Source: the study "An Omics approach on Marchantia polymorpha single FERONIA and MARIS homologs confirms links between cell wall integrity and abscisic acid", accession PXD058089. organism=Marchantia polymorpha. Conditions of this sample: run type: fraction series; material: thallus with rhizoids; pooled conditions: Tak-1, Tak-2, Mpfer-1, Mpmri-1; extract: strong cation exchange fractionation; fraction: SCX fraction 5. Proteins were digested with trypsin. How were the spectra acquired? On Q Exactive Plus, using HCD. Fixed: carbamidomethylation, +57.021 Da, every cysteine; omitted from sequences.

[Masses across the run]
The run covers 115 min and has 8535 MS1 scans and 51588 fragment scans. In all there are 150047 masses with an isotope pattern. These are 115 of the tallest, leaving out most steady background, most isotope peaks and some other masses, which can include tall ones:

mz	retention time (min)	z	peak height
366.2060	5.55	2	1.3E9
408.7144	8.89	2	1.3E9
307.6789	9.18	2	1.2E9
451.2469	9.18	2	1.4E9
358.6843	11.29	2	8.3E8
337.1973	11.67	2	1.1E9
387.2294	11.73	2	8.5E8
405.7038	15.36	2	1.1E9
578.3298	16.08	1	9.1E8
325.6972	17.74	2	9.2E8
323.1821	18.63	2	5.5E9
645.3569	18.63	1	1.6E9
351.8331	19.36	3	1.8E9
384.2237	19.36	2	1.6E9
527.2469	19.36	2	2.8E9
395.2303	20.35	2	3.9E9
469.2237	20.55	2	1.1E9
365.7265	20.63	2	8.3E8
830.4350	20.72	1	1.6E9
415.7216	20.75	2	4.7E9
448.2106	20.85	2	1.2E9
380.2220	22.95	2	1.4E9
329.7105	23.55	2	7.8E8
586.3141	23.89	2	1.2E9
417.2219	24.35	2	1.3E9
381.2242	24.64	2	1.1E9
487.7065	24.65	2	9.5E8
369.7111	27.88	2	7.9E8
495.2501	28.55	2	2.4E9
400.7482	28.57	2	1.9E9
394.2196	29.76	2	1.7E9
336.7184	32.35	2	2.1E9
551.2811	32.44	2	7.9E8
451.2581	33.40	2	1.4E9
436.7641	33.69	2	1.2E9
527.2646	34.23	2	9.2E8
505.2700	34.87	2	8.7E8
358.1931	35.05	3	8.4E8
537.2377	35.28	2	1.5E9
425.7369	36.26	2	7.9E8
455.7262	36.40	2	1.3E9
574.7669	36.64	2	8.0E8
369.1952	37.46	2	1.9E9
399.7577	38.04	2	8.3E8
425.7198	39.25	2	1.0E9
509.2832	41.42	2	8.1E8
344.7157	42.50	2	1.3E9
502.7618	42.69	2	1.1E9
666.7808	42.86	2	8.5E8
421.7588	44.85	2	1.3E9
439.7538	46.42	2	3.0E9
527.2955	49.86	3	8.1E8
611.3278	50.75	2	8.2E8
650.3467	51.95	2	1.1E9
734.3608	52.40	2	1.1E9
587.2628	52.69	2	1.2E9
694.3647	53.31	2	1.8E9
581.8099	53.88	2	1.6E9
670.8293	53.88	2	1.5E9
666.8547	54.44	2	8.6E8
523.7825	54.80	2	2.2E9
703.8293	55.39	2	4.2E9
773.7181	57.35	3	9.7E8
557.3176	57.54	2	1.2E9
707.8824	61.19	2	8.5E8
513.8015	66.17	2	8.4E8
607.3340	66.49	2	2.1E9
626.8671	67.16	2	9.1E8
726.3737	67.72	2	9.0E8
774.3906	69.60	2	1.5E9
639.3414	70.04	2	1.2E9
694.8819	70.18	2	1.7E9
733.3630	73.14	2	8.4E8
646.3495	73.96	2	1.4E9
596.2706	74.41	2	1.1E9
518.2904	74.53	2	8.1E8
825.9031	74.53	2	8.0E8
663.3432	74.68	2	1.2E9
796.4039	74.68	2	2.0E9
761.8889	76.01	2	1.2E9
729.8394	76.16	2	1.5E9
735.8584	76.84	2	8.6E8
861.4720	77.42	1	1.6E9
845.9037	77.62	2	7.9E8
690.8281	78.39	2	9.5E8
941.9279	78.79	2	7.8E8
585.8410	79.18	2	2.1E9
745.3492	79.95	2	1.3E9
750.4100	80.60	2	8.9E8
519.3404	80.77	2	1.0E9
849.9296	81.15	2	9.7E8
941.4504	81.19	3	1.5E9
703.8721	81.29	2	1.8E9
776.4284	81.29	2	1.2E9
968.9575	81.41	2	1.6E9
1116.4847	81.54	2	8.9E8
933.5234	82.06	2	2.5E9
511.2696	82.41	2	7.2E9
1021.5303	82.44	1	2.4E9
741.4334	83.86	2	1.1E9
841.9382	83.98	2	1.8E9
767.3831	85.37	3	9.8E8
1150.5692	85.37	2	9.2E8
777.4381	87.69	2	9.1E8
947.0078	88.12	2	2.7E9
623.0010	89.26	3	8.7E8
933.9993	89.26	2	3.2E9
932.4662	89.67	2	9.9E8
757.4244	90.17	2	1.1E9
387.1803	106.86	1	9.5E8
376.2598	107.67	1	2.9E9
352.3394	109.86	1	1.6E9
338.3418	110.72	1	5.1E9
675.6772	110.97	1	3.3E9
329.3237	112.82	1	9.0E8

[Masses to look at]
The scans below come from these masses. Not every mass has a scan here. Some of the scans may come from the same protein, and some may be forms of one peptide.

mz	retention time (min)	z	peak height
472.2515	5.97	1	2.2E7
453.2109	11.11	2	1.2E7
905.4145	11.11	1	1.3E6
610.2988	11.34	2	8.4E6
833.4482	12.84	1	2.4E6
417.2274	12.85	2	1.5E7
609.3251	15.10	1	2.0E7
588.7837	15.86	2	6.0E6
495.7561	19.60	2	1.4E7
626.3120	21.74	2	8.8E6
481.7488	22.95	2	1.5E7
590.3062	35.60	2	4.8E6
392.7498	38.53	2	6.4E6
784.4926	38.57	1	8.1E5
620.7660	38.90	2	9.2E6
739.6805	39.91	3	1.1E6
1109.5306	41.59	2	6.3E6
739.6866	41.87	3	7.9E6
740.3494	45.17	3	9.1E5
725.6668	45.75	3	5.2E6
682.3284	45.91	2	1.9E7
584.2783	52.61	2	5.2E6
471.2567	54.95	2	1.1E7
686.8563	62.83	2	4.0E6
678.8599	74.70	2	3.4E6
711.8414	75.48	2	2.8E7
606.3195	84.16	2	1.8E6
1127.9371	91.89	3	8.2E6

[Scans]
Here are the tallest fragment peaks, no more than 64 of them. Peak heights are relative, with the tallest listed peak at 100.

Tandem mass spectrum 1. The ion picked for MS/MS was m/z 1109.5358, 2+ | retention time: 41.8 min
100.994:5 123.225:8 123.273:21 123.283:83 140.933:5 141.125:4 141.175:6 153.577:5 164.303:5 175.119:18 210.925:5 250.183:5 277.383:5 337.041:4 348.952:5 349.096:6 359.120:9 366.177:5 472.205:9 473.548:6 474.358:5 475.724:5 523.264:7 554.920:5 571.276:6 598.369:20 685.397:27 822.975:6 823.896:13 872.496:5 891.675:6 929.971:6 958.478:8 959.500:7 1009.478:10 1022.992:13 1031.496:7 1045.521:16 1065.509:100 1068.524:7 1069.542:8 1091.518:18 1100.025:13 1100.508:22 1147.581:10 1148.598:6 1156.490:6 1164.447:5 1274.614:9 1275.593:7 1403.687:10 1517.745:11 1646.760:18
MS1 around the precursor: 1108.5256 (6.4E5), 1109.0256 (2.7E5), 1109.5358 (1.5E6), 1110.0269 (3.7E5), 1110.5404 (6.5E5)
What each peak is:
| m/z | ion |
|---|---|
| 175.119 | y1 |
| 598.369 | y5 |
| 685.397 | y6 |
| 958.478 | y9 |
| 1045.521 | y10 |
| 1274.614 | y12 |
| 1517.745 | y15 |
| 1646.760 | y16 |
| 823.896 | y16^2+ |
| 929.971 | y18^2+ |
| 1022.992 | y20^2+ |
| 359.120 | b4 |
| 472.205 | b5 |
| 571.276 | b6 |
| 1100.025 | prec-H2O^2+ |
| 1100.508 | prec-NH3^2+ |
Best match: GDADLVEN[+0.9840]GAQTSSADSPPTKR as its M+1 isotope
ID confidence: medium
Alternatives: GDADLVENGAQ[+0.9840]TSSADSPPTKR as its M+1 isotope (very low)
Protein: Ig-like domain-containing protein (MARPO_0023s0068, A0A2R6XCJ3)

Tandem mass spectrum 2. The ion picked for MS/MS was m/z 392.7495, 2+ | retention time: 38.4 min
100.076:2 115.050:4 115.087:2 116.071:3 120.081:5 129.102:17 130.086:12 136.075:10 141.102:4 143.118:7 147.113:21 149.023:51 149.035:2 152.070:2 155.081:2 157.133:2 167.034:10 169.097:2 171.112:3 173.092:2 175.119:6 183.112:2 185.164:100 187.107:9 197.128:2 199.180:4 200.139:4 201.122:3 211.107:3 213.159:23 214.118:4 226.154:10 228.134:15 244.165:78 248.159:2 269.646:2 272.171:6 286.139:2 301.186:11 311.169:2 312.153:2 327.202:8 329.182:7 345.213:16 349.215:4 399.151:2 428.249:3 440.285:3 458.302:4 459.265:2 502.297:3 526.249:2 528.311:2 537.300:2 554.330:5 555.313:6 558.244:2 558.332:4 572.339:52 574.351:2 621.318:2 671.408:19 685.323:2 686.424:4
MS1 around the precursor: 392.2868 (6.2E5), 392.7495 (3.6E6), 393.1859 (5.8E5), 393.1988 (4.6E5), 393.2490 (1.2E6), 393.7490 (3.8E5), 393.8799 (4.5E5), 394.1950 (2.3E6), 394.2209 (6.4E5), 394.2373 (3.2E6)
What each peak is:
| m/z | ion |
|---|---|
| 147.113 | y1 |
| 244.165 | y2 |
| 345.213 | y3 |
| 572.339 | y5 |
| 671.408 | y6 |
| 213.159 | b2 |
| 327.202 | b3 |
| 440.285 | b4 |
| 129.102 | y1-H2O |
| 130.086 | y1-NH3 |
| 226.154 | y2-H2O |
| 554.330 | y5-H2O |
| 555.313 | y5-NH3 |
| 185.164 | a2 |
| 200.139 | internal NL-CO |
| 214.118 | internal VN |
| 228.134 | internal NL |
| 311.169 | internal NLT-H2O |
| 329.182 | internal NLT |
| 428.249 | internal VNLT |
Best match: LVNLTPK
ID confidence: high
Alternatives: none
Protein: Ig-like domain-containing protein (MARPO_0023s0068, A0A2R6XCJ3)

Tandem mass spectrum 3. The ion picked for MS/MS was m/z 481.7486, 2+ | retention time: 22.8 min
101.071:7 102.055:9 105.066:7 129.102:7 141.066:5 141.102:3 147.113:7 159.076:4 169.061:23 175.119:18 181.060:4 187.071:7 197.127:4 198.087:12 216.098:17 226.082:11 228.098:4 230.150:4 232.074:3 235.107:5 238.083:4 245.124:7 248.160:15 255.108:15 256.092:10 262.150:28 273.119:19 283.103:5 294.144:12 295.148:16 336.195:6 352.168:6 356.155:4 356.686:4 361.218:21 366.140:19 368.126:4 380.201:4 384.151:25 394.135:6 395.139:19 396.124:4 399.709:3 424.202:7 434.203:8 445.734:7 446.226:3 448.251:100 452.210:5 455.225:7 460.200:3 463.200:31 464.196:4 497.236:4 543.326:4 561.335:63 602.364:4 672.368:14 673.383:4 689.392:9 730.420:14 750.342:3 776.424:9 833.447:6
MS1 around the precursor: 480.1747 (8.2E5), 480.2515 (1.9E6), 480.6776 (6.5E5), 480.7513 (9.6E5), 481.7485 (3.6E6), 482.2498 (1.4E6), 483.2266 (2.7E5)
What each peak is:
| m/z | ion |
|---|---|
| 175.119 | y1 |
| 262.150 | y2 |
| 361.218 | y3 |
| 448.251 | y4 |
| 561.335 | y5 |
| 689.392 | y6 |
| 776.424 | y7 |
| 833.447 | y8 |
| 187.071 | b2 |
| 245.124 | y2-NH3 |
| 543.326 | y5-H2O |
| 672.368 | y6-NH3 |
| 336.195 | y6-H2O^2+ |
| 380.201 | y7-NH3^2+ |
| 169.061 | b2-H2O |
| 256.092 | b3-H2O |
| 384.151 | b4-H2O |
| 497.236 | b5-H2O |
| 102.055 | a1 |
| 159.076 | a2 |
| 198.087 | internal SQ-H2O |
| 216.098 | internal SQ |
| 255.108 | internal GSQ-H2O |
| 273.119 | internal GSQ |
| 101.071 | Q immonium |
Best match: EGSQLSVSR
ID confidence: high
Alternatives: none
Protein: Ig-like domain-containing protein (MARPO_0023s0068, A0A2R6XCJ3)

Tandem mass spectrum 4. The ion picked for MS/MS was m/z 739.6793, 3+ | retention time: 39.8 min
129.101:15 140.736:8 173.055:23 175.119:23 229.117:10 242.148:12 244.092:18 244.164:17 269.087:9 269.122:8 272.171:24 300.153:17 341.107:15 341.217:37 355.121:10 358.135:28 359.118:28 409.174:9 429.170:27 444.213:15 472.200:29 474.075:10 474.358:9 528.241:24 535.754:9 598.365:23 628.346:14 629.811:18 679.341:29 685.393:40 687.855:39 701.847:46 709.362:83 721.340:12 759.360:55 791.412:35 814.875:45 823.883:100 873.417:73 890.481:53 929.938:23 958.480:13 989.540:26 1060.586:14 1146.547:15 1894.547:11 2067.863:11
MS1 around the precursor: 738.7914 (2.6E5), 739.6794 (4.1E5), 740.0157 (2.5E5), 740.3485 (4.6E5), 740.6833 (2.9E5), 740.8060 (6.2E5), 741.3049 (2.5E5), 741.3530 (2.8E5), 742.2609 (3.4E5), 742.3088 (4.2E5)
What each peak is:
| m/z | ion |
|---|---|
| 175.119 | y1 |
| 598.365 | y5 |
| 685.393 | y6 |
| 701.847 | y14^2+ |
| 759.360 | y15^2+ |
| 823.883 | y16^2+ |
| 873.417 | y17^2+ |
| 173.055 | b2 |
| 244.092 | b3 |
| 359.118 | b4 |
| 472.200 | b5 |
| 814.875 | y16-H2O^2+ |
| 341.107 | b4-H2O |
| 229.117 | internal DL |
| 300.153 | internal ADL |
Best match: GDADLVEN[+0.9840]GAQTSSADSPPTKR
ID confidence: high
Alternatives: none
Protein: Ig-like domain-containing protein (MARPO_0023s0068, A0A2R6XCJ3)

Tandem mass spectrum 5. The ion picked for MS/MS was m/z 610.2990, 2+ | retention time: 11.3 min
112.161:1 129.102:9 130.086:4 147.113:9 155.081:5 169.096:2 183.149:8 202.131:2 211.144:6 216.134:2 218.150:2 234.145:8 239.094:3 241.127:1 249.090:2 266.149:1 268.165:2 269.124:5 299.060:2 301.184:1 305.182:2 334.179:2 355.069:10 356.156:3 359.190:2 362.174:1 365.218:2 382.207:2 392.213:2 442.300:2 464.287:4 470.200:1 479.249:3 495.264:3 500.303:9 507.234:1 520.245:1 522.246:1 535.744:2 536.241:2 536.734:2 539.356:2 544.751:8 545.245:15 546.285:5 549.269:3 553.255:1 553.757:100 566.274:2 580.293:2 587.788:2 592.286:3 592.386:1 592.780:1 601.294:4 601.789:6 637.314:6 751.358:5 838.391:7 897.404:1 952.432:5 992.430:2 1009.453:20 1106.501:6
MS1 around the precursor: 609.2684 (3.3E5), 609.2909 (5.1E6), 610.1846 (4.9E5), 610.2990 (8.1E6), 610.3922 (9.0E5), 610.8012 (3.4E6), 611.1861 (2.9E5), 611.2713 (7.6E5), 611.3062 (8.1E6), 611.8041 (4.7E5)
What each peak is:
| m/z | ion |
|---|---|
| 147.113 | y1 |
| 234.145 | y2 |
| 305.182 | y3 |
| 392.213 | y4 |
| 479.249 | y5 |
| 580.293 | y6 |
| 637.314 | y7 |
| 751.358 | y8 |
| 838.391 | y9 |
| 952.432 | y10 |
| 1009.453 | y11 |
| 1106.501 | y12 |
| 553.757 | y12^2+ |
| 211.144 | b2 |
| 268.165 | b3 |
| 382.207 | b4 |
| 129.102 | y1-H2O |
| 130.086 | y1-NH3 |
| 216.134 | y2-H2O |
| 992.430 | y11-NH3 |
| 544.751 | y12-H2O^2+ |
| 545.245 | y12-NH3^2+ |
| 897.404 | b10-H2O |
| 183.149 | a2 |
| 601.294 | prec-H2O^2+ |
| 601.789 | prec-NH3^2+ |
| 155.081 | internal PG |
| 269.124 | internal PGN |
| 356.156 | internal PGNS |
| 470.200 | internal PGNSN |
Best match: LPGNSNGTSSASK
ID confidence: high
Alternatives: none
Protein: Ig-like domain-containing protein (MARPO_0023s0068, A0A2R6XCJ3)

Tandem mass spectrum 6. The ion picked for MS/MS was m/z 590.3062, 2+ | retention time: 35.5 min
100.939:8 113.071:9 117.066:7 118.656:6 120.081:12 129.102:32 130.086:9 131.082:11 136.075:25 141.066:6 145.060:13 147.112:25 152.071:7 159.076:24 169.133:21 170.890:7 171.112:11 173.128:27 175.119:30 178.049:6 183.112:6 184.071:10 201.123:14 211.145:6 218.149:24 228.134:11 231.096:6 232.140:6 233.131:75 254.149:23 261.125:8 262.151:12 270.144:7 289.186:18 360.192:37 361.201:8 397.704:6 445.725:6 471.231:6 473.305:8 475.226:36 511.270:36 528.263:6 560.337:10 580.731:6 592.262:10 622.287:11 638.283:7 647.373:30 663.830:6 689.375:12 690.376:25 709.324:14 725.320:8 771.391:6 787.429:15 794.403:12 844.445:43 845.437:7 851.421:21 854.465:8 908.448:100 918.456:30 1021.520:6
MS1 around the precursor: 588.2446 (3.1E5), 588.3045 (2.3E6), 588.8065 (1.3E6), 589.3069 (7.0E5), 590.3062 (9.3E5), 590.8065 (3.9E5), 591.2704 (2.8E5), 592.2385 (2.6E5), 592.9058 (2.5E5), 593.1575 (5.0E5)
What each peak is:
| m/z | ion |
|---|---|
| 147.112 | y1 |
| 218.149 | y2 |
| 289.186 | y3 |
| 473.305 | y5 |
| 560.337 | y6 |
| 647.373 | y7 |
| 794.403 | y8 |
| 397.704 | y8^2+ |
| 851.421 | y9 |
| 908.448 | y10 |
| 1021.520 | y11 |
| 511.270 | y11^2+ |
| 159.076 | b2 |
| 129.102 | y1-H2O |
| 130.086 | y1-NH3 |
| 201.123 | y2-NH3 |
| 787.429 | y9-CH4SO |
| 844.445 | y10-CH4SO |
| 445.725 | y10-H2O^2+ |
| 141.066 | b2-H2O |
| 254.149 | b3-H2O |
| 131.082 | a2 |
| 228.134 | internal LGG |
Best match: ASLGGM[+15.9949]SSLAAAK
ID confidence: high
Alternatives: none
Protein: Ig-like domain-containing protein (MARPO_0023s0068, A0A2R6XCJ3)

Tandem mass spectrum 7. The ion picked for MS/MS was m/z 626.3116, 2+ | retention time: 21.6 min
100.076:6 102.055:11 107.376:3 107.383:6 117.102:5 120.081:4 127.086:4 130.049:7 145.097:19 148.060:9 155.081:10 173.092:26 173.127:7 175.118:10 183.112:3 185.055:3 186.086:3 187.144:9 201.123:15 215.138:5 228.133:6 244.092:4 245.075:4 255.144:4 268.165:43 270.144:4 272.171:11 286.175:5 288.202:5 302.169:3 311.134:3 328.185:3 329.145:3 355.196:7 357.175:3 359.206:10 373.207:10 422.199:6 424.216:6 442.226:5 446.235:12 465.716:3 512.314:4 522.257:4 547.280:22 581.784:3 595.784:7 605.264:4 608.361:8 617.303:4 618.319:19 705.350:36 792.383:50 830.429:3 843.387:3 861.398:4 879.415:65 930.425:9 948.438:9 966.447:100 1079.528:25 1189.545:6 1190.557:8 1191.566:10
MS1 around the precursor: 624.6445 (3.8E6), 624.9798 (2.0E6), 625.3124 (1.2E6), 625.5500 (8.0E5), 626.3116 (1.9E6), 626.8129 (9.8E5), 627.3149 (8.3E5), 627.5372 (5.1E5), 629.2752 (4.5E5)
What each peak is:
| m/z | ion |
|---|---|
| 175.118 | y1 |
| 272.171 | y2 |
| 359.206 | y3 |
| 446.235 | y4 |
| 618.319 | y6 |
| 792.383 | y8 |
| 879.415 | y9 |
| 966.447 | y10 |
| 1079.528 | y11 |
| 173.092 | b2 |
| 286.175 | b3 |
| 373.207 | b4 |
| 255.144 | y2-NH3 |
| 861.398 | y9-H2O |
| 948.438 | y10-H2O |
| 581.784 | y12-H2O^2+ |
| 155.081 | b2-H2O |
| 268.165 | b3-H2O |
| 355.196 | b4-H2O |
| 442.226 | b5-H2O |
| 145.097 | a2 |
| 617.303 | prec-H2O^2+ |
| 173.127 | internal LS-CO |
| 183.112 | internal LS-H2O |
| 187.144 | internal TL-CO |
| 201.123 | internal LS |
| 215.138 | internal TL |
| 302.169 | internal TLS |
Best match: ATLSSSSATSSPR
ID confidence: high
Alternatives: none
Protein: Ig-like domain-containing protein (MARPO_0023s0068, A0A2R6XCJ3)

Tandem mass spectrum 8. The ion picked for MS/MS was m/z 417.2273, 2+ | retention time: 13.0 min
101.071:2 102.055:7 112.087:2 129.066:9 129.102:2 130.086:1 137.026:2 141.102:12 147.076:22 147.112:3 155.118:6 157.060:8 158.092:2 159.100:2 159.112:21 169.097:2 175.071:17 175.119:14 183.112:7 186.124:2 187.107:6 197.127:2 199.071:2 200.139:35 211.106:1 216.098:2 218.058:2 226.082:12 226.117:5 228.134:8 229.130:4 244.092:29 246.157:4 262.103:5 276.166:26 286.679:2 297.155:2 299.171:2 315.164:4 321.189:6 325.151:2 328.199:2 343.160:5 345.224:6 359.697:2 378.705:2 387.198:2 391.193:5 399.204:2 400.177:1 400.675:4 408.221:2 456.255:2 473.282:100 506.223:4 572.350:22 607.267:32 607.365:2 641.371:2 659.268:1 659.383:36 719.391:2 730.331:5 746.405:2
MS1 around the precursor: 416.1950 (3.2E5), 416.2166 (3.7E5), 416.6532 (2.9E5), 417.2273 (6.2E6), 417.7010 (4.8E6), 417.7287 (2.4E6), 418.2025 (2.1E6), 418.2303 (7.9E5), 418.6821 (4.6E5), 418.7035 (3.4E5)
What each peak is:
| m/z | ion |
|---|---|
| 175.119 | y1 |
| 246.157 | y2 |
| 345.224 | y3 |
| 473.282 | y5 |
| 572.350 | y6 |
| 286.679 | y6^2+ |
| 659.383 | y7 |
| 175.071 | b2 |
| 262.103 | b3 |
| 158.092 | y1-NH3 |
| 229.130 | y2-NH3 |
| 328.199 | y3-NH3 |
| 456.255 | y5-NH3 |
| 641.371 | y7-H2O |
| 321.189 | y7-H2O^2+ |
| 157.060 | b2-H2O |
| 244.092 | b3-H2O |
| 343.160 | b4-H2O |
| 400.177 | b5-H2O |
| 147.076 | a2 |
| 408.221 | prec-H2O^2+ |
| 101.071 | internal GA-CO |
| 129.066 | internal GA |
| 159.112 | internal SV-CO |
| 169.097 | internal SV-H2O |
| 187.107 | internal SV |
| 228.134 | internal VGA |
| 299.171 | internal GAVA |
| 315.164 | internal SVGA |
| 112.087 | R-NH3 immonium |
Best match: SSSVGAVAR
ID confidence: high
Alternatives: none
Protein: Ig-like domain-containing protein (MARPO_0023s0068, A0A2R6XCJ3)

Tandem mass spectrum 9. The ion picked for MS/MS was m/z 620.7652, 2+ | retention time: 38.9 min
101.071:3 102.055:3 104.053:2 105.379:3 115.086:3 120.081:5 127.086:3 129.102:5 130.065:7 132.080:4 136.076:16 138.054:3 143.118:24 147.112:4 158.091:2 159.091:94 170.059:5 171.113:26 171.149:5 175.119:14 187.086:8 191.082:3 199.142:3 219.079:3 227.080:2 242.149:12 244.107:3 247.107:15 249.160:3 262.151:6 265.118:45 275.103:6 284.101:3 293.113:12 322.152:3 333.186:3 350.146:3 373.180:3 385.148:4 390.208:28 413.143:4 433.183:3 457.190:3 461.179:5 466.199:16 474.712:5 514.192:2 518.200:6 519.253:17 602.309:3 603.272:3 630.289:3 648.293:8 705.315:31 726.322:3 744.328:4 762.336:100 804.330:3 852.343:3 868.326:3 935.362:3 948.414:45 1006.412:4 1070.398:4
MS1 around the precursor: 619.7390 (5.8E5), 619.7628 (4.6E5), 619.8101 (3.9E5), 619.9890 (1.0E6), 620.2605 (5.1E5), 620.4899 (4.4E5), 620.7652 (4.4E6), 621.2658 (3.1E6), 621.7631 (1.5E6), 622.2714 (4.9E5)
What each peak is:
| m/z | ion |
|---|---|
| 175.119 | y1 |
| 262.151 | y2 |
| 333.186 | y3 |
| 390.208 | y4 |
| 519.253 | y5 |
| 648.293 | y6 |
| 705.315 | y7 |
| 762.336 | y8 |
| 948.414 | y9 |
| 474.712 | y9^2+ |
| 293.113 | b2 |
| 158.091 | y1-NH3 |
| 373.180 | y4-NH3 |
| 630.289 | y6-H2O |
| 744.328 | y8-H2O |
| 466.199 | y9-NH3^2+ |
| 275.103 | b2-H2O |
| 461.179 | b3-H2O |
| 518.200 | b4-H2O |
| 102.055 | a1 |
| 265.118 | a2 |
| 244.107 | internal WG |
| 136.076 | Y immonium |
| 159.091 | W immonium |
Best match: EYWGGEEGASR
ID confidence: high
Alternatives: none
Protein: Ig-like domain-containing protein (MARPO_0023s0068, A0A2R6XCJ3)

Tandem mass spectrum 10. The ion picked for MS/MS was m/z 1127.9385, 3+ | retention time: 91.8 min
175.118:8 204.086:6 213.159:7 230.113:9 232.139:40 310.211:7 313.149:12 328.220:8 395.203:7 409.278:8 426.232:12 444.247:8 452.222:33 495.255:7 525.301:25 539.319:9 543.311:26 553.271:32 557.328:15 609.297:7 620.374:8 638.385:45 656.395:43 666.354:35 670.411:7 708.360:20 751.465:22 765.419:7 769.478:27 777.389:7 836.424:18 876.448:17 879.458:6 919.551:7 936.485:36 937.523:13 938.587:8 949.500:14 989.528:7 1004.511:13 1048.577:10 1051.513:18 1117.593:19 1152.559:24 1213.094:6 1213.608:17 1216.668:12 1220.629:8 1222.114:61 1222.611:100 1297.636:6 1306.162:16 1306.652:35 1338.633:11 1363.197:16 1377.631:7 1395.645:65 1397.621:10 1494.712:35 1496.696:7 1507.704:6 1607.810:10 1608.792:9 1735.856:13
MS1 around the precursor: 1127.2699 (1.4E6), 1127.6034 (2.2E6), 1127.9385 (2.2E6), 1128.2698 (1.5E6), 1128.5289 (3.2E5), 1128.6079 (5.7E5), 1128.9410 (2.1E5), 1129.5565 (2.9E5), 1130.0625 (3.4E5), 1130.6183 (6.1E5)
What each peak is:
| m/z | ion |
|---|---|
| 175.118 | y1 |
| 232.139 | y2 |
| 395.203 | y3 |
| 452.222 | y4 |
| 553.271 | y5 |
| 666.354 | y6 |
| 765.419 | y7 |
| 879.458 | y8 |
| 936.485 | y9 |
| 1051.513 | y10 |
| 1152.559 | y11 |
| 1338.633 | y13 |
| 1395.645 | y14 |
| 1494.712 | y15 |
| 1735.856 | y17 |
| 1222.114 | y24^2+ |
| 1306.162 | y26^2+ |
| 213.159 | b2 |
| 543.311 | b5 |
| 656.395 | b6 |
| 769.478 | b7 |
| 1377.631 | y14-H2O |
| 1213.094 | y24-H2O^2+ |
| 1297.636 | y26-NH3^2+ |
| 525.301 | b5-H2O |
| 638.385 | b6-H2O |
| 751.465 | b7-H2O |
| 919.551 | b9-H2O |
| 230.113 | internal TQ |
| 310.211 | internal TIL-H2O |
| 328.220 | internal TIL |
| 495.255 | internal PPSVN |
| 609.297 | internal PPSVNN |
| 1222.611 | y24^2+ isotope |
Best match: IVTQTILPAPPSVNNVQIVGDATDGNVLTGYGR as its M+2 isotope
ID confidence: fairly high
Alternatives: none
Protein: Ig-like domain-containing protein (MARPO_0023s0068, A0A2R6XCJ3)

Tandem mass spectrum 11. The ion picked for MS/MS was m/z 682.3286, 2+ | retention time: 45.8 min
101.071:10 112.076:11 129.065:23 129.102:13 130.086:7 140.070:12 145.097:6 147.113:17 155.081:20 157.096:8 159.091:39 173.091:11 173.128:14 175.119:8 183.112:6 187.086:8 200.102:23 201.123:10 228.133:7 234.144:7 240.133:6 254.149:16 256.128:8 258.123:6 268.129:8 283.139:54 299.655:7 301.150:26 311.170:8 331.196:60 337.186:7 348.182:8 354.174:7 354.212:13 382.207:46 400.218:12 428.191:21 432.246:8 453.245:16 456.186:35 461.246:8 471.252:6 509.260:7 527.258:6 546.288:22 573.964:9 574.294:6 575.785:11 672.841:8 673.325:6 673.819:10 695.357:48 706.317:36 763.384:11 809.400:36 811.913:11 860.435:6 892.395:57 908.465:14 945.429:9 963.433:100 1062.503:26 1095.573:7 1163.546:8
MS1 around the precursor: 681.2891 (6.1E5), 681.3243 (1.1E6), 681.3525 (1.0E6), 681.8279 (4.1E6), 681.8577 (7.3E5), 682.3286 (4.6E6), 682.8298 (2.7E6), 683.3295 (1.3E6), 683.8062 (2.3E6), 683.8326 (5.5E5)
What each peak is:
| m/z | ion |
|---|---|
| 147.113 | y1 |
| 234.144 | y2 |
| 331.196 | y3 |
| 432.246 | y4 |
| 546.288 | y6 |
| 706.317 | y7 |
| 892.395 | y8 |
| 963.433 | y9 |
| 1062.503 | y10 |
| 1163.546 | y11 |
| 129.065 | b2 |
| 200.102 | b3 |
| 301.150 | b4 |
| 400.218 | b5 |
| 471.252 | b6 |
| 129.102 | y1-H2O |
| 130.086 | y1-NH3 |
| 945.429 | y9-H2O |
| 283.139 | b4-H2O |
| 382.207 | b5-H2O |
| 453.245 | b6-H2O |
| 101.071 | a2 |
| 145.097 | internal AT-CO |
| 155.081 | internal AT-H2O |
| 173.091 | internal AT |
| 173.128 | internal TV-CO |
| 183.112 | internal TV-H2O |
| 201.123 | internal TV |
| 256.128 | internal GTP |
| 258.123 | internal AW |
| 159.091 | W immonium |
Best match: GAATVAWCGGTPSK as its M+1 isotope
ID confidence: high
Alternatives: none
Protein: Ig-like domain-containing protein (MARPO_0023s0068, A0A2R6XCJ3)

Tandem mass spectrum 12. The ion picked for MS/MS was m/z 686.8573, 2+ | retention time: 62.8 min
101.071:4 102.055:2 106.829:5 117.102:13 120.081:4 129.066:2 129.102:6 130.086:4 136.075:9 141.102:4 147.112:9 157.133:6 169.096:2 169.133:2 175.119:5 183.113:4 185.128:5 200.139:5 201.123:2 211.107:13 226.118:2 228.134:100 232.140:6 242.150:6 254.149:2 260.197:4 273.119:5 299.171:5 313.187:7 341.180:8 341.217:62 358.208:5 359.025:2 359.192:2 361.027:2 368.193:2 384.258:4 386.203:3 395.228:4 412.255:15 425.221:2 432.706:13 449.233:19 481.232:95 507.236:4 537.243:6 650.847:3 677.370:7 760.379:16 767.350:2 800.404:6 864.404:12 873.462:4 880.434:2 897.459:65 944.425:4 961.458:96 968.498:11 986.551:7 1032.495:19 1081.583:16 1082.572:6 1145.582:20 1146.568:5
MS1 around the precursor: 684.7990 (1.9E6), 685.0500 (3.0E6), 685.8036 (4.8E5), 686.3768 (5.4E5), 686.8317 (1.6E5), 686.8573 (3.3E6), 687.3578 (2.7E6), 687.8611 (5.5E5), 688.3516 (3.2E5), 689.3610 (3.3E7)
What each peak is:
| m/z | ion |
|---|---|
| 175.119 | y1 |
| 537.243 | y4 |
| 767.350 | y6 |
| 864.404 | y7 |
| 432.706 | y7^2+ |
| 961.458 | y8 |
| 481.232 | y8^2+ |
| 1032.495 | y9 |
| 1145.582 | y10 |
| 228.134 | b2 |
| 341.217 | b3 |
| 412.255 | b4 |
| 800.404 | y7-CH4SO |
| 897.459 | y8-CH4SO |
| 944.425 | y8-NH3 |
| 449.233 | y8-CH4SO^2+ |
| 968.498 | y9-CH4SO |
| 1081.583 | y10-CH4SO |
| 211.107 | b2-NH3 |
| 395.228 | b4-NH3 |
| 200.139 | a2 |
| 384.258 | a4 |
| 141.102 | internal AP-CO |
| 157.133 | internal LA-CO |
| 169.096 | internal AP |
| 185.128 | internal LA |
| 242.150 | internal QL |
| 313.187 | internal QLA |
| 425.221 | internal PPMV |
| 101.071 | Q immonium |
Best match: VQLAPPMVSQM[+15.9949]R
ID confidence: fairly high
Alternatives: none
Protein: Ig-like domain-containing protein (MARPO_0023s0068, A0A2R6XCJ3)

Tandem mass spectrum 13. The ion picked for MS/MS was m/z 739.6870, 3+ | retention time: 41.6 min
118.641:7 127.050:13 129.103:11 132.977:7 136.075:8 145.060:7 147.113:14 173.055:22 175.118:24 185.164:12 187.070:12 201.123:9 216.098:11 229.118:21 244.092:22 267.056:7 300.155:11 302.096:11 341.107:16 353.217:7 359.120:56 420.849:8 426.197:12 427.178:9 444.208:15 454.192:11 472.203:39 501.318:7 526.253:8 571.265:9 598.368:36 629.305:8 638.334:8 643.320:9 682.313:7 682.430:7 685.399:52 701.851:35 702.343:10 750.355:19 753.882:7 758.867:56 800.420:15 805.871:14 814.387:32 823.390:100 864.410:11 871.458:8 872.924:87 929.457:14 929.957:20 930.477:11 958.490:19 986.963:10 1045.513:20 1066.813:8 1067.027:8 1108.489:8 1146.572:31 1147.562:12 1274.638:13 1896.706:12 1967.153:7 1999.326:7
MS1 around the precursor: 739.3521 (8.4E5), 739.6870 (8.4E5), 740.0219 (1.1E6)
What each peak is:
| m/z | ion |
|---|---|
| 175.118 | y1 |
| 501.318 | y4 |
| 598.368 | y5 |
| 685.399 | y6 |
| 800.420 | y7 |
| 871.458 | y8 |
| 958.490 | y9 |
| 1045.513 | y10 |
| 1146.572 | y11 |
| 1274.638 | y12 |
| 701.851 | y14^2+ |
| 758.867 | y15^2+ |
| 823.390 | y16^2+ |
| 872.924 | y17^2+ |
| 929.457 | y18^2+ |
| 986.963 | y19^2+ |
| 173.055 | b2 |
| 244.092 | b3 |
| 359.120 | b4 |
| 472.203 | b5 |
| 571.265 | b6 |
| 629.305 | y12-NH3^2+ |
| 750.355 | y15-NH3^2+ |
| 814.387 | y16-H2O^2+ |
| 864.410 | y17-NH3^2+ |
| 341.107 | b4-H2O |
| 454.192 | b5-H2O |
| 682.313 | b7-H2O |
| 145.060 | a2 |
| 216.098 | a3 |
| 444.208 | a5 |
| 187.070 | internal DA |
| 201.123 | internal DL-CO |
| 229.118 | internal DL |
| 300.155 | internal ADL |
| 302.096 | internal DAD |
| 929.957 | y18^2+ isotope |
Best match: GDADLVENGAQTSSADSPPTKR as its M+1 isotope
ID confidence: high
Alternatives: none
Protein: Ig-like domain-containing protein (MARPO_0023s0068, A0A2R6XCJ3)

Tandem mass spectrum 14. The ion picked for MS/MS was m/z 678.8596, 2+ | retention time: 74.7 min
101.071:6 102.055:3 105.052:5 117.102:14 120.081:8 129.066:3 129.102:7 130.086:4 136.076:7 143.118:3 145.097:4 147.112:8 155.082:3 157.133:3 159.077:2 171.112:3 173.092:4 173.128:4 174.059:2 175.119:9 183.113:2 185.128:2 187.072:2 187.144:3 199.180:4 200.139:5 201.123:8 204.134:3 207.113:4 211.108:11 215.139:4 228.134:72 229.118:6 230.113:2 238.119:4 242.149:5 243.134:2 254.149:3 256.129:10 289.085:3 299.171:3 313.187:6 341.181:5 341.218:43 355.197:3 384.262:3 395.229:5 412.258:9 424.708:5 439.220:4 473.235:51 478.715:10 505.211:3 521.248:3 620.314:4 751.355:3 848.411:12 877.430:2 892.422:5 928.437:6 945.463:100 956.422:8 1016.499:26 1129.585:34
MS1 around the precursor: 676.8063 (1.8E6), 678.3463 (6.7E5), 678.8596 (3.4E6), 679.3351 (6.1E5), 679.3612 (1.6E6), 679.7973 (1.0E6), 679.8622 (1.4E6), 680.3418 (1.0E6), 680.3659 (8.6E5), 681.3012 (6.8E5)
Relative to scan 12, this peptide measures about 16.00 Da lighter. Shared peaks include scan 12's b2, b3, b4 and y1. Shifted by that mass, divided by the ion's charge: scan 12's y4 to 521.248, y6 to 751.355, y7 to 848.411, y7^2+ to 424.708, y8 to 945.463.
What each peak is:
| m/z | ion |
|---|---|
| 175.119 | y1 |
| 521.248 | y4 |
| 620.314 | y5 |
| 751.355 | y6 |
| 848.411 | y7 |
| 424.708 | y7^2+ |
| 945.463 | y8 |
| 473.235 | y8^2+ |
| 1016.499 | y9 |
| 1129.585 | y10 |
| 228.134 | b2 |
| 341.218 | b3 |
| 412.258 | b4 |
| 928.437 | y8-NH3 |
| 211.108 | b2-NH3 |
| 395.229 | b4-NH3 |
| 200.139 | a2 |
| 384.262 | a4 |
| 157.133 | internal LA-CO |
| 185.128 | internal LA |
| 242.149 | internal QL |
| 313.187 | internal QLA |
| 101.071 | Q immonium |
Best match: VQLAPPMVSQMR
ID confidence: high
Alternatives: none
Protein: Ig-like domain-containing protein (MARPO_0023s0068, A0A2R6XCJ3)

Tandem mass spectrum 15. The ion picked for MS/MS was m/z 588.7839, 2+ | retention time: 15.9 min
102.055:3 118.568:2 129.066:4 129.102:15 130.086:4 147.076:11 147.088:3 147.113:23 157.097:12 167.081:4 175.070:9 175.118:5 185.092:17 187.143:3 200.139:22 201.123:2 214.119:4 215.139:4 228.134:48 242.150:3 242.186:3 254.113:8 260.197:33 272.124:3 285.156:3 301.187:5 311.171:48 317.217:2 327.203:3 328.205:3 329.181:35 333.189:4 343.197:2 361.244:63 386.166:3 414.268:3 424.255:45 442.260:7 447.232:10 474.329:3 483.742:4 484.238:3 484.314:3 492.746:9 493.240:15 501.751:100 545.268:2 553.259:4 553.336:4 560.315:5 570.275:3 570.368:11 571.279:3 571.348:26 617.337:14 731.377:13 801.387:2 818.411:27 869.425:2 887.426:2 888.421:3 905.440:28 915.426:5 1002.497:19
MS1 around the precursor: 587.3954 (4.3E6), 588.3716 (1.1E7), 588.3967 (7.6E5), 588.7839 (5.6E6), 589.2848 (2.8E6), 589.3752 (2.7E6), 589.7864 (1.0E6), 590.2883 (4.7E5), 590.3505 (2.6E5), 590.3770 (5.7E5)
What each peak is:
| m/z | ion |
|---|---|
| 175.118 | y1 |
| 333.189 | y3 |
| 447.232 | y4 |
| 560.315 | y5 |
| 617.337 | y6 |
| 731.377 | y7 |
| 818.411 | y8 |
| 905.440 | y9 |
| 1002.497 | y10 |
| 501.751 | y10^2+ |
| 545.268 | y11^2+ |
| 175.070 | b2 |
| 272.124 | b3 |
| 801.387 | y8-NH3 |
| 887.426 | y9-H2O |
| 888.421 | y9-NH3 |
| 492.746 | y10-H2O^2+ |
| 493.240 | y10-NH3^2+ |
| 254.113 | b3-H2O |
| 147.076 | a2 |
| 285.156 | internal NGL |
| 386.166 | internal PSSN |
Best match: SSPSSNGLNSAR
ID confidence: high
Alternatives: none
Protein: Ig-like domain-containing protein (MARPO_0023s0068, A0A2R6XCJ3)

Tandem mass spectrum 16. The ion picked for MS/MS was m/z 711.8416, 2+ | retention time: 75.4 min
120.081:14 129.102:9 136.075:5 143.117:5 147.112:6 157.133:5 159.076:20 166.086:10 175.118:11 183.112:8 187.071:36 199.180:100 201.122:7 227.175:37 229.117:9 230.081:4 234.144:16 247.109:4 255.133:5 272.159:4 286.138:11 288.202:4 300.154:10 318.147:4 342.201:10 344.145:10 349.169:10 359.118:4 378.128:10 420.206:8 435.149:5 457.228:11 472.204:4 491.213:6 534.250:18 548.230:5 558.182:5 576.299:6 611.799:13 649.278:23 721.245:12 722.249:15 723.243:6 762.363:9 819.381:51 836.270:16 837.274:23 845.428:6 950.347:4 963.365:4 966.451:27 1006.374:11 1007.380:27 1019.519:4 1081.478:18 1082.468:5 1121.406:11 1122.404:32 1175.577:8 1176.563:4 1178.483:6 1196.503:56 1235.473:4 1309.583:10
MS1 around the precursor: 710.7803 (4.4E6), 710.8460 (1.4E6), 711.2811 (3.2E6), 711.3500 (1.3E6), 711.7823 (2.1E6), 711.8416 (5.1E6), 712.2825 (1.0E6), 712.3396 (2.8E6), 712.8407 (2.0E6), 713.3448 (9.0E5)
What each peak is:
| m/z | ion |
|---|---|
| 147.112 | y1 |
| 234.144 | y2 |
| 349.169 | y3 |
| 420.206 | y4 |
| 534.250 | y5 |
| 649.278 | y6 |
| 762.363 | y7 |
| 819.381 | y8 |
| 966.451 | y9 |
| 1081.478 | y10 |
| 1196.503 | y11 |
| 1309.583 | y12 |
| 227.175 | b2 |
| 342.201 | b3 |
| 457.228 | b4 |
| 129.102 | y1-H2O |
| 1178.483 | y11-H2O |
| 199.180 | a2 |
| 159.076 | internal AD-CO |
| 187.071 | internal AD |
| 201.122 | internal LD-CO |
| 229.117 | internal LD |
| 286.138 | internal GID |
| 344.145 | internal LDD |
| 378.128 | internal DDF |
| 435.149 | internal DDFG |
| 491.213 | internal LDDF |
| 120.081 | F immonium |
Best match: LLDDFGIDNADSK
ID confidence: high
Alternatives: none
Protein: Ig-like domain-containing protein (MARPO_0023s0068, A0A2R6XCJ3)

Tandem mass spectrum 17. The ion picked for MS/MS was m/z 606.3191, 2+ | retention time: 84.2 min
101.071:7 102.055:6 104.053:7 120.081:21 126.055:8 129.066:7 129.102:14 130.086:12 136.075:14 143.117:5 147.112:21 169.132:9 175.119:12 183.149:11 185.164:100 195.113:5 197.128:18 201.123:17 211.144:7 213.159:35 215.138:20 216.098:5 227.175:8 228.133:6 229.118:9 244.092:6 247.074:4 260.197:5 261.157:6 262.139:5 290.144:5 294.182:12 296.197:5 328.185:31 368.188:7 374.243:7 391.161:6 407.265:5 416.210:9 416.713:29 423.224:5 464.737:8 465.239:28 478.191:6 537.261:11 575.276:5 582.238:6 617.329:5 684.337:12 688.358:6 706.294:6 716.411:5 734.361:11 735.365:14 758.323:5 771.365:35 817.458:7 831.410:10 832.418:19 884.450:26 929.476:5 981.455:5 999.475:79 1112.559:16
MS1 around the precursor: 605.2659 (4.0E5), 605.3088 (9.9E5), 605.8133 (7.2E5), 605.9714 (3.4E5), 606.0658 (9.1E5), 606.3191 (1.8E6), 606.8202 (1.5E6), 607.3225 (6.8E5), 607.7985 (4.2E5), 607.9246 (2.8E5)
What each peak is:
| m/z | ion |
|---|---|
| 147.112 | y1 |
| 294.182 | y2 |
| 423.224 | y3 |
| 537.261 | y4 |
| 684.337 | y5 |
| 771.365 | y6 |
| 884.450 | y7 |
| 999.475 | y8 |
| 1112.559 | y9 |
| 213.159 | b2 |
| 328.185 | b3 |
| 129.102 | y1-H2O |
| 130.086 | y1-NH3 |
| 185.164 | a2 |
| 201.123 | internal LS |
| 216.098 | internal NE-CO |
| 229.118 | internal LD |
| 244.092 | internal NE |
| 391.161 | internal FNE |
| 478.191 | internal SFNE |
| 102.055 | E immonium |
| 120.081 | F immonium |
Best match: VLDLSFNEFK
ID confidence: high
Alternatives: none
Protein: Ig-like domain-containing protein (MARPO_0023s0068, A0A2R6XCJ3)

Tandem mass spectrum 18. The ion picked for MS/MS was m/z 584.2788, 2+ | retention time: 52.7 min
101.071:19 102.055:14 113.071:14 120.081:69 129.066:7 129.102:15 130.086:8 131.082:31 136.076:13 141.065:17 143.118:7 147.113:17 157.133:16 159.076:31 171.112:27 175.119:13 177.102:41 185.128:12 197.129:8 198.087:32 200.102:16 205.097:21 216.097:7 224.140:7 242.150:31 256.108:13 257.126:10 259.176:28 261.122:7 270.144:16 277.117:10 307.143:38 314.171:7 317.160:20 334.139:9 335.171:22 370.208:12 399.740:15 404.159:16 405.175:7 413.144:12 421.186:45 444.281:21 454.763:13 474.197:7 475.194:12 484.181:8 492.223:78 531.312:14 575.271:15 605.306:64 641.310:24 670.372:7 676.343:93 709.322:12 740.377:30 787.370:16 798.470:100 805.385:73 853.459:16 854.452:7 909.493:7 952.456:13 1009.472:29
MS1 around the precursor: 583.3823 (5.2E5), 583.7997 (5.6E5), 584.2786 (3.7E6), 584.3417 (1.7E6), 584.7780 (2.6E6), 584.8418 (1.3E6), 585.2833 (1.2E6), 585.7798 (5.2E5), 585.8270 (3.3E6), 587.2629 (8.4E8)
What each peak is:
| m/z | ion |
|---|---|
| 147.113 | y1 |
| 307.143 | y2 |
| 421.186 | y3 |
| 492.223 | y4 |
| 605.306 | y5 |
| 805.385 | y7 |
| 952.456 | y8 |
| 1009.472 | y9 |
| 159.076 | b2 |
| 216.097 | b3 |
| 129.102 | y1-H2O |
| 130.086 | y1-NH3 |
| 404.159 | y3-NH3 |
| 475.194 | y4-NH3 |
| 787.370 | y7-H2O |
| 141.065 | b2-H2O |
| 198.087 | b3-H2O |
| 474.197 | b5-H2O |
| 131.082 | a2 |
| 575.271 | prec-H2O^2+ |
| 157.133 | internal AL-CO |
| 177.102 | internal GF-CO |
| 185.128 | internal AL |
| 205.097 | internal GF |
| 277.117 | internal FE |
| 314.171 | internal EAL |
| 334.139 | internal GFE |
| 370.208 | internal ALAN |
| 405.175 | internal GFEA |
| 102.055 | E immonium |
| 120.081 | F immonium |
Best match: GTGFEALANCK
ID confidence: high
Alternatives: none
Protein: Ig-like domain-containing protein (MARPO_0023s0068, A0A2R6XCJ3)

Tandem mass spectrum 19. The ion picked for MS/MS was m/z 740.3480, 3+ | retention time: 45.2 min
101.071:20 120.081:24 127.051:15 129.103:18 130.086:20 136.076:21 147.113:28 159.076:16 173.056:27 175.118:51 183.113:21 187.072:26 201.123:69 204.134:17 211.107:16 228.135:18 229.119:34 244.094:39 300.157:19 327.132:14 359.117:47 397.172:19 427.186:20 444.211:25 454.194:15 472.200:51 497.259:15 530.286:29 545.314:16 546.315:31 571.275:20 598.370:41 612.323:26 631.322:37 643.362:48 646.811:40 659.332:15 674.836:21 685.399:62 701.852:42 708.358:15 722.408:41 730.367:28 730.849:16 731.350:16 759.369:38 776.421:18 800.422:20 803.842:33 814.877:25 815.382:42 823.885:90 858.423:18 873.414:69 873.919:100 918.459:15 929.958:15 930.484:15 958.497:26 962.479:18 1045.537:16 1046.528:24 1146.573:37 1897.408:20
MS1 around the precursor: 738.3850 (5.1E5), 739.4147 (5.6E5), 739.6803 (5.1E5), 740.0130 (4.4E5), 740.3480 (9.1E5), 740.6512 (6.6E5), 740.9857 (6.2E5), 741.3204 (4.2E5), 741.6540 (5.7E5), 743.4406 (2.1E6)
What each peak is:
| m/z | ion |
|---|---|
| 175.118 | y1 |
| 598.370 | y5 |
| 685.399 | y6 |
| 800.422 | y7 |
| 958.497 | y9 |
| 1045.537 | y10 |
| 1146.573 | y11 |
| 701.852 | y14^2+ |
| 759.369 | y15^2+ |
| 823.885 | y16^2+ |
| 873.414 | y17^2+ |
| 929.958 | y18^2+ |
| 173.056 | b2 |
| 244.094 | b3 |
| 359.117 | b4 |
| 472.200 | b5 |
| 571.275 | b6 |
| 814.877 | y16-H2O^2+ |
| 815.382 | y16-NH3^2+ |
| 454.194 | b5-H2O |
| 444.211 | a5 |
| 159.076 | internal SA |
| 187.072 | internal DA |
| 201.123 | internal DL-CO |
| 229.119 | internal DL |
| 300.157 | internal ADL |
| 397.172 | internal DSPP |
| 101.071 | Q immonium |
| 873.919 | y17^2+ isotope |
Best match: GDADLVEN[+0.9840]GAQTSSADSPPTKR as its M+2 isotope
ID confidence: fairly high
Alternatives: none
Protein: Ig-like domain-containing protein (MARPO_0023s0068, A0A2R6XCJ3)

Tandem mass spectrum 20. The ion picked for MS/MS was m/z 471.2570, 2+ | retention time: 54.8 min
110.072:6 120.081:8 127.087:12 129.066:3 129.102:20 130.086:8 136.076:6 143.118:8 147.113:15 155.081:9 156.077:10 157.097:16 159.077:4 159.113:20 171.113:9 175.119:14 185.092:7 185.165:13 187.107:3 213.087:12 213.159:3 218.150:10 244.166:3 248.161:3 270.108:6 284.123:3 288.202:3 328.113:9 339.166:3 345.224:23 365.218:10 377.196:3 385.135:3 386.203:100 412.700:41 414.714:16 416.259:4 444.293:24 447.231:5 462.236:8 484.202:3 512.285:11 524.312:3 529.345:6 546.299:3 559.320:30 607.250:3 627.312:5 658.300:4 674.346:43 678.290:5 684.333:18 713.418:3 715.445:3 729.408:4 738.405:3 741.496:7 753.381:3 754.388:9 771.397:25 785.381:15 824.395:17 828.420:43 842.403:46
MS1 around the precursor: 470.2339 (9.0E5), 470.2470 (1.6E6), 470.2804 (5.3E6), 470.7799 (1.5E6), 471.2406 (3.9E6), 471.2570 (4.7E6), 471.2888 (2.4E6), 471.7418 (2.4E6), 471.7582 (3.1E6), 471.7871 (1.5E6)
What each peak is:
| m/z | ion |
|---|---|
| 175.119 | y1 |
| 288.202 | y2 |
| 345.224 | y3 |
| 444.293 | y4 |
| 559.320 | y5 |
| 674.346 | y6 |
| 771.397 | y7 |
| 386.203 | y7^2+ |
| 828.420 | y8 |
| 414.714 | y8^2+ |
| 171.113 | b2 |
| 377.196 | y7-H2O^2+ |
| 143.118 | a2 |
| 127.087 | internal GP-CO |
| 155.081 | internal GP |
| 185.092 | internal PD-CO |
| 213.087 | internal PD |
| 270.108 | internal GPD |
| 328.113 | internal PDD |
| 385.135 | internal GPDD |
| 484.202 | internal PDDVG |
Best match: LGPDDVGLR
ID confidence: high
Alternatives: none
Protein: Ig-like domain-containing protein (MARPO_0023s0068, A0A2R6XCJ3)
Probably co-isolated: VGTGDFFAK (2+, m/z 471.24): y1 147.113, b2 157.097, y2 218.150, y3 365.218, y4 512.285, y5 627.312, y6 684.333, y7 785.381, y8 842.403

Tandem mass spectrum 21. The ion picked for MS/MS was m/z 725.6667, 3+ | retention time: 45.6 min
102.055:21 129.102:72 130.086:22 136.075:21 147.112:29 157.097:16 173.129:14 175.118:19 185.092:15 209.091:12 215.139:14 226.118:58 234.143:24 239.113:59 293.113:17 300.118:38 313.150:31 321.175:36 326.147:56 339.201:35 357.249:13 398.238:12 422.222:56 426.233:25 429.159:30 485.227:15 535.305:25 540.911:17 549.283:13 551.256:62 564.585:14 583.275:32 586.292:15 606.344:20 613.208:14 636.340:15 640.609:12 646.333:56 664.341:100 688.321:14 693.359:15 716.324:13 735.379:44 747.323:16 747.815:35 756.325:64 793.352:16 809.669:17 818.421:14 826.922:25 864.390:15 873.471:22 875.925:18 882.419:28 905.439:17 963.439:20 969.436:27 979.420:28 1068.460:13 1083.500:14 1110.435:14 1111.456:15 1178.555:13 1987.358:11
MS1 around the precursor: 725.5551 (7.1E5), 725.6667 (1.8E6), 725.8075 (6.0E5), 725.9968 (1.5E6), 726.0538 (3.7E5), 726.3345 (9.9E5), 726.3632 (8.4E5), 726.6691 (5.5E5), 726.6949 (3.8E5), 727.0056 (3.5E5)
What each peak is:
| m/z | ion |
|---|---|
| 147.112 | y1 |
| 234.143 | y2 |
| 321.175 | y3 |
| 422.222 | y4 |
| 535.305 | y5 |
| 606.344 | y6 |
| 735.379 | y7 |
| 882.419 | y8 |
| 969.436 | y9 |
| 485.227 | y9^2+ |
| 1083.500 | y10 |
| 756.325 | y14^2+ |
| 239.113 | b2 |
| 326.147 | b3 |
| 551.256 | b5 |
| 664.341 | b6 |
| 963.439 | b9 |
| 129.102 | y1-H2O |
| 130.086 | y1-NH3 |
| 818.421 | y8-CH4SO |
| 747.323 | y14-H2O^2+ |
| 747.815 | y14-NH3^2+ |
| 646.333 | b6-H2O |
| 636.340 | a6 |
| 157.097 | internal SP-CO |
| 185.092 | internal SP |
| 215.139 | internal LT |
| 226.118 | internal PQ |
| 300.118 | internal PSD |
| 313.150 | internal SPQ |
| 339.201 | internal PQL |
| 426.233 | internal SPQL |
| 429.159 | internal PSDE |
| 102.055 | E immonium |
Best match: THSPQLPSDENSM[+15.9949]EALTSSK
ID confidence: high
Alternatives: none
Protein: Ig-like domain-containing protein (MARPO_0023s0068, A0A2R6XCJ3)

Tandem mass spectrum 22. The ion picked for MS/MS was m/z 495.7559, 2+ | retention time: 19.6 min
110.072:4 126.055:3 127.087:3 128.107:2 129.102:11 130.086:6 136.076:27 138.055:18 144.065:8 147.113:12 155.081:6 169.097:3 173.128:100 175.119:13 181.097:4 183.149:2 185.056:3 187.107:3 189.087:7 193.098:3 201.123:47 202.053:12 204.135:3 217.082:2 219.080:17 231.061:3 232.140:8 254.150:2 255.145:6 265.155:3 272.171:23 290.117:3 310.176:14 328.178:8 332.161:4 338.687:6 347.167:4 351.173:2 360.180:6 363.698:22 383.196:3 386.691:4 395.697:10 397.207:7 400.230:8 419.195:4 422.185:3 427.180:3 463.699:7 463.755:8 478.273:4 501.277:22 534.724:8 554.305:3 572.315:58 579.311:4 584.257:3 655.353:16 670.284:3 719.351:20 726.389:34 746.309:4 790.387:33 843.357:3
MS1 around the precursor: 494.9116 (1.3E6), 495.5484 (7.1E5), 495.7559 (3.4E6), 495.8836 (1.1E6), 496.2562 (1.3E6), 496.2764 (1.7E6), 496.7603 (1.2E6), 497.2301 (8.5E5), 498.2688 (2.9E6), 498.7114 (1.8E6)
What each peak is:
| m/z | ion |
|---|---|
| 175.119 | y1 |
| 272.171 | y2 |
| 400.230 | y3 |
| 501.277 | y4 |
| 572.315 | y5 |
| 360.180 | y6^2+ |
| 790.387 | y7 |
| 395.697 | y7^2+ |
| 201.123 | b2 |
| 419.195 | b4 |
| 255.145 | y2-NH3 |
| 554.305 | y5-H2O |
| 655.353 | y6-CH4SO |
| 328.178 | y6-CH4SO^2+ |
| 351.173 | y6-H2O^2+ |
| 726.389 | y7-CH4SO |
| 363.698 | y7-CH4SO^2+ |
| 386.691 | y7-H2O^2+ |
| 254.150 | b3-H2O |
| 173.128 | a2 |
| 463.755 | prec-CH4SO^2+ |
| 219.080 | internal AM[+15.9949] |
| 290.117 | internal AM[+15.9949]A |
| 332.161 | internal LAM[+15.9949] |
Best match: SLAM[+15.9949]ATQPR
ID confidence: high
Alternatives: none
Protein: Ig-like domain-containing protein (MARPO_0023s0068, A0A2R6XCJ3)

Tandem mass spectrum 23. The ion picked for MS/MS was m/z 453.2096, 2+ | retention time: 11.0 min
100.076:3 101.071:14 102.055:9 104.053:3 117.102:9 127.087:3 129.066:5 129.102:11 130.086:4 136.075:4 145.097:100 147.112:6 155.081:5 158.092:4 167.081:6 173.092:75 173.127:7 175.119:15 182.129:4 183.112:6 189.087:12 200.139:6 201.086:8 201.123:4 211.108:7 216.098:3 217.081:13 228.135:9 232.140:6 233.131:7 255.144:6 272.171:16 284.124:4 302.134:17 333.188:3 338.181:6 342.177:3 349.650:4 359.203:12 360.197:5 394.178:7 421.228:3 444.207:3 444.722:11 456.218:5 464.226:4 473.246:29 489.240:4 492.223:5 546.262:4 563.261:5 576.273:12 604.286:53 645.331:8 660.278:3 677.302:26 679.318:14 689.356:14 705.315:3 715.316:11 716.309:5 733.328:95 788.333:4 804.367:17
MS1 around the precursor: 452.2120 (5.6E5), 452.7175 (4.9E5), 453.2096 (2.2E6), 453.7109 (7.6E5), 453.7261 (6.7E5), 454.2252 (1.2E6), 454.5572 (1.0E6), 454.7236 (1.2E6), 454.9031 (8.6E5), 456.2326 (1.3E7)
What each peak is:
| m/z | ion |
|---|---|
| 175.119 | y1 |
| 272.171 | y2 |
| 359.203 | y3 |
| 473.246 | y4 |
| 604.286 | y5 |
| 733.328 | y6 |
| 804.367 | y7 |
| 173.092 | b2 |
| 302.134 | b3 |
| 158.092 | y1-NH3 |
| 255.144 | y2-NH3 |
| 342.177 | y3-NH3 |
| 456.218 | y4-NH3 |
| 715.316 | y6-H2O |
| 716.309 | y6-NH3 |
| 155.081 | b2-H2O |
| 284.124 | b3-H2O |
| 145.097 | a2 |
| 444.207 | prec-H2O^2+ |
| 201.086 | internal AE |
| 102.055 | E immonium |
| 104.053 | M immonium |
Best match: TAEMNSPR
ID confidence: high
Alternatives: none
Protein: Ig-like domain-containing protein (MARPO_0023s0068, A0A2R6XCJ3)
Probably co-isolated: SELSEGQR (2+, m/z 453.22): b2 217.081, y3 360.197, y4 489.240, y5 576.273, y6 689.356

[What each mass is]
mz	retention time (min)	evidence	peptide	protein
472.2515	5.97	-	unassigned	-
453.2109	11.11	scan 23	TAEMNSPR	Ig-like domain-containing protein (A0A2R6XCJ3)
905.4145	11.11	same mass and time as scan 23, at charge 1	TAEMNSPR	Ig-like domain-containing protein (A0A2R6XCJ3)
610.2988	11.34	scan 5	LPGNSNGTSSASK	Ig-like domain-containing protein (A0A2R6XCJ3)
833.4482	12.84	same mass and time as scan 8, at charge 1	SSSVGAVAR	Ig-like domain-containing protein (A0A2R6XCJ3)
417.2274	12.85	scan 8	SSSVGAVAR	Ig-like domain-containing protein (A0A2R6XCJ3)
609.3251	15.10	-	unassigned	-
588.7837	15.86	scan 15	SSPSSNGLNSAR	Ig-like domain-containing protein (A0A2R6XCJ3)
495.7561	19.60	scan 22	SLAM[+15.9949]ATQPR	Ig-like domain-containing protein (A0A2R6XCJ3)
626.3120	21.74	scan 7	ATLSSSSATSSPR	Ig-like domain-containing protein (A0A2R6XCJ3)
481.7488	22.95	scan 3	EGSQLSVSR	Ig-like domain-containing protein (A0A2R6XCJ3)
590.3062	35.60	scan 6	ASLGGM[+15.9949]SSLAAAK	Ig-like domain-containing protein (A0A2R6XCJ3)
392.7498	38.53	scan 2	LVNLTPK	Ig-like domain-containing protein (A0A2R6XCJ3)
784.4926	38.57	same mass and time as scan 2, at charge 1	LVNLTPK	Ig-like domain-containing protein (A0A2R6XCJ3)
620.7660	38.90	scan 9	EYWGGEEGASR	Ig-like domain-containing protein (A0A2R6XCJ3)
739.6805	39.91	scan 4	GDADLVEN[+0.9840]GAQTSSADSPPTKR	Ig-like domain-containing protein (A0A2R6XCJ3)
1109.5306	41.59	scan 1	GDADLVEN[+0.9840]GAQTSSADSPPTKR as its M+1 isotope (uncertain)	Ig-like domain-containing protein (A0A2R6XCJ3)
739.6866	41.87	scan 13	GDADLVENGAQTSSADSPPTKR as its M+1 isotope	Ig-like domain-containing protein (A0A2R6XCJ3)
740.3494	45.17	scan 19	GDADLVEN[+0.9840]GAQTSSADSPPTKR as its M+2 isotope	Ig-like domain-containing protein (A0A2R6XCJ3)
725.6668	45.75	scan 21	THSPQLPSDENSM[+15.9949]EALTSSK	Ig-like domain-containing protein (A0A2R6XCJ3)
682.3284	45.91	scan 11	GAATVAWCGGTPSK as its M+1 isotope	Ig-like domain-containing protein (A0A2R6XCJ3)
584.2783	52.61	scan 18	GTGFEALANCK	Ig-like domain-containing protein (A0A2R6XCJ3)
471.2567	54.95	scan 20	LGPDDVGLR	Ig-like domain-containing protein (A0A2R6XCJ3)
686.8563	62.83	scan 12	VQLAPPMVSQM[+15.9949]R	Ig-like domain-containing protein (A0A2R6XCJ3)
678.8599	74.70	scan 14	VQLAPPMVSQMR	Ig-like domain-containing protein (A0A2R6XCJ3)
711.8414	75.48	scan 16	LLDDFGIDNADSK	Ig-like domain-containing protein (A0A2R6XCJ3)
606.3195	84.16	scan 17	VLDLSFNEFK	Ig-like domain-containing protein (A0A2R6XCJ3)
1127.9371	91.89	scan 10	IVTQTILPAPPSVNNVQIVGDATDGNVLTGYGR as its M+2 isotope	Ig-like domain-containing protein (A0A2R6XCJ3)

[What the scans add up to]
- Scans 1, 2, 3, 4, 5, 6, 7, 8, 9, 10, 11, 12, 13, 14, 15, 16, 17, 18, 19, 20, 21, 22 and 23: 19 peptides of Ig-like domain-containing protein (MARPO_0023s0068, A0A2R6XCJ3). These scans cover residues 28-71, 132-144, 178-190, 243-255, 321-329, 354-365, 467-473, 498-518, 554-562, 676-683, 793-806, 861-893, 928-936, 961-972, 1004-1023 and 1189-1199 of its 1885 residues.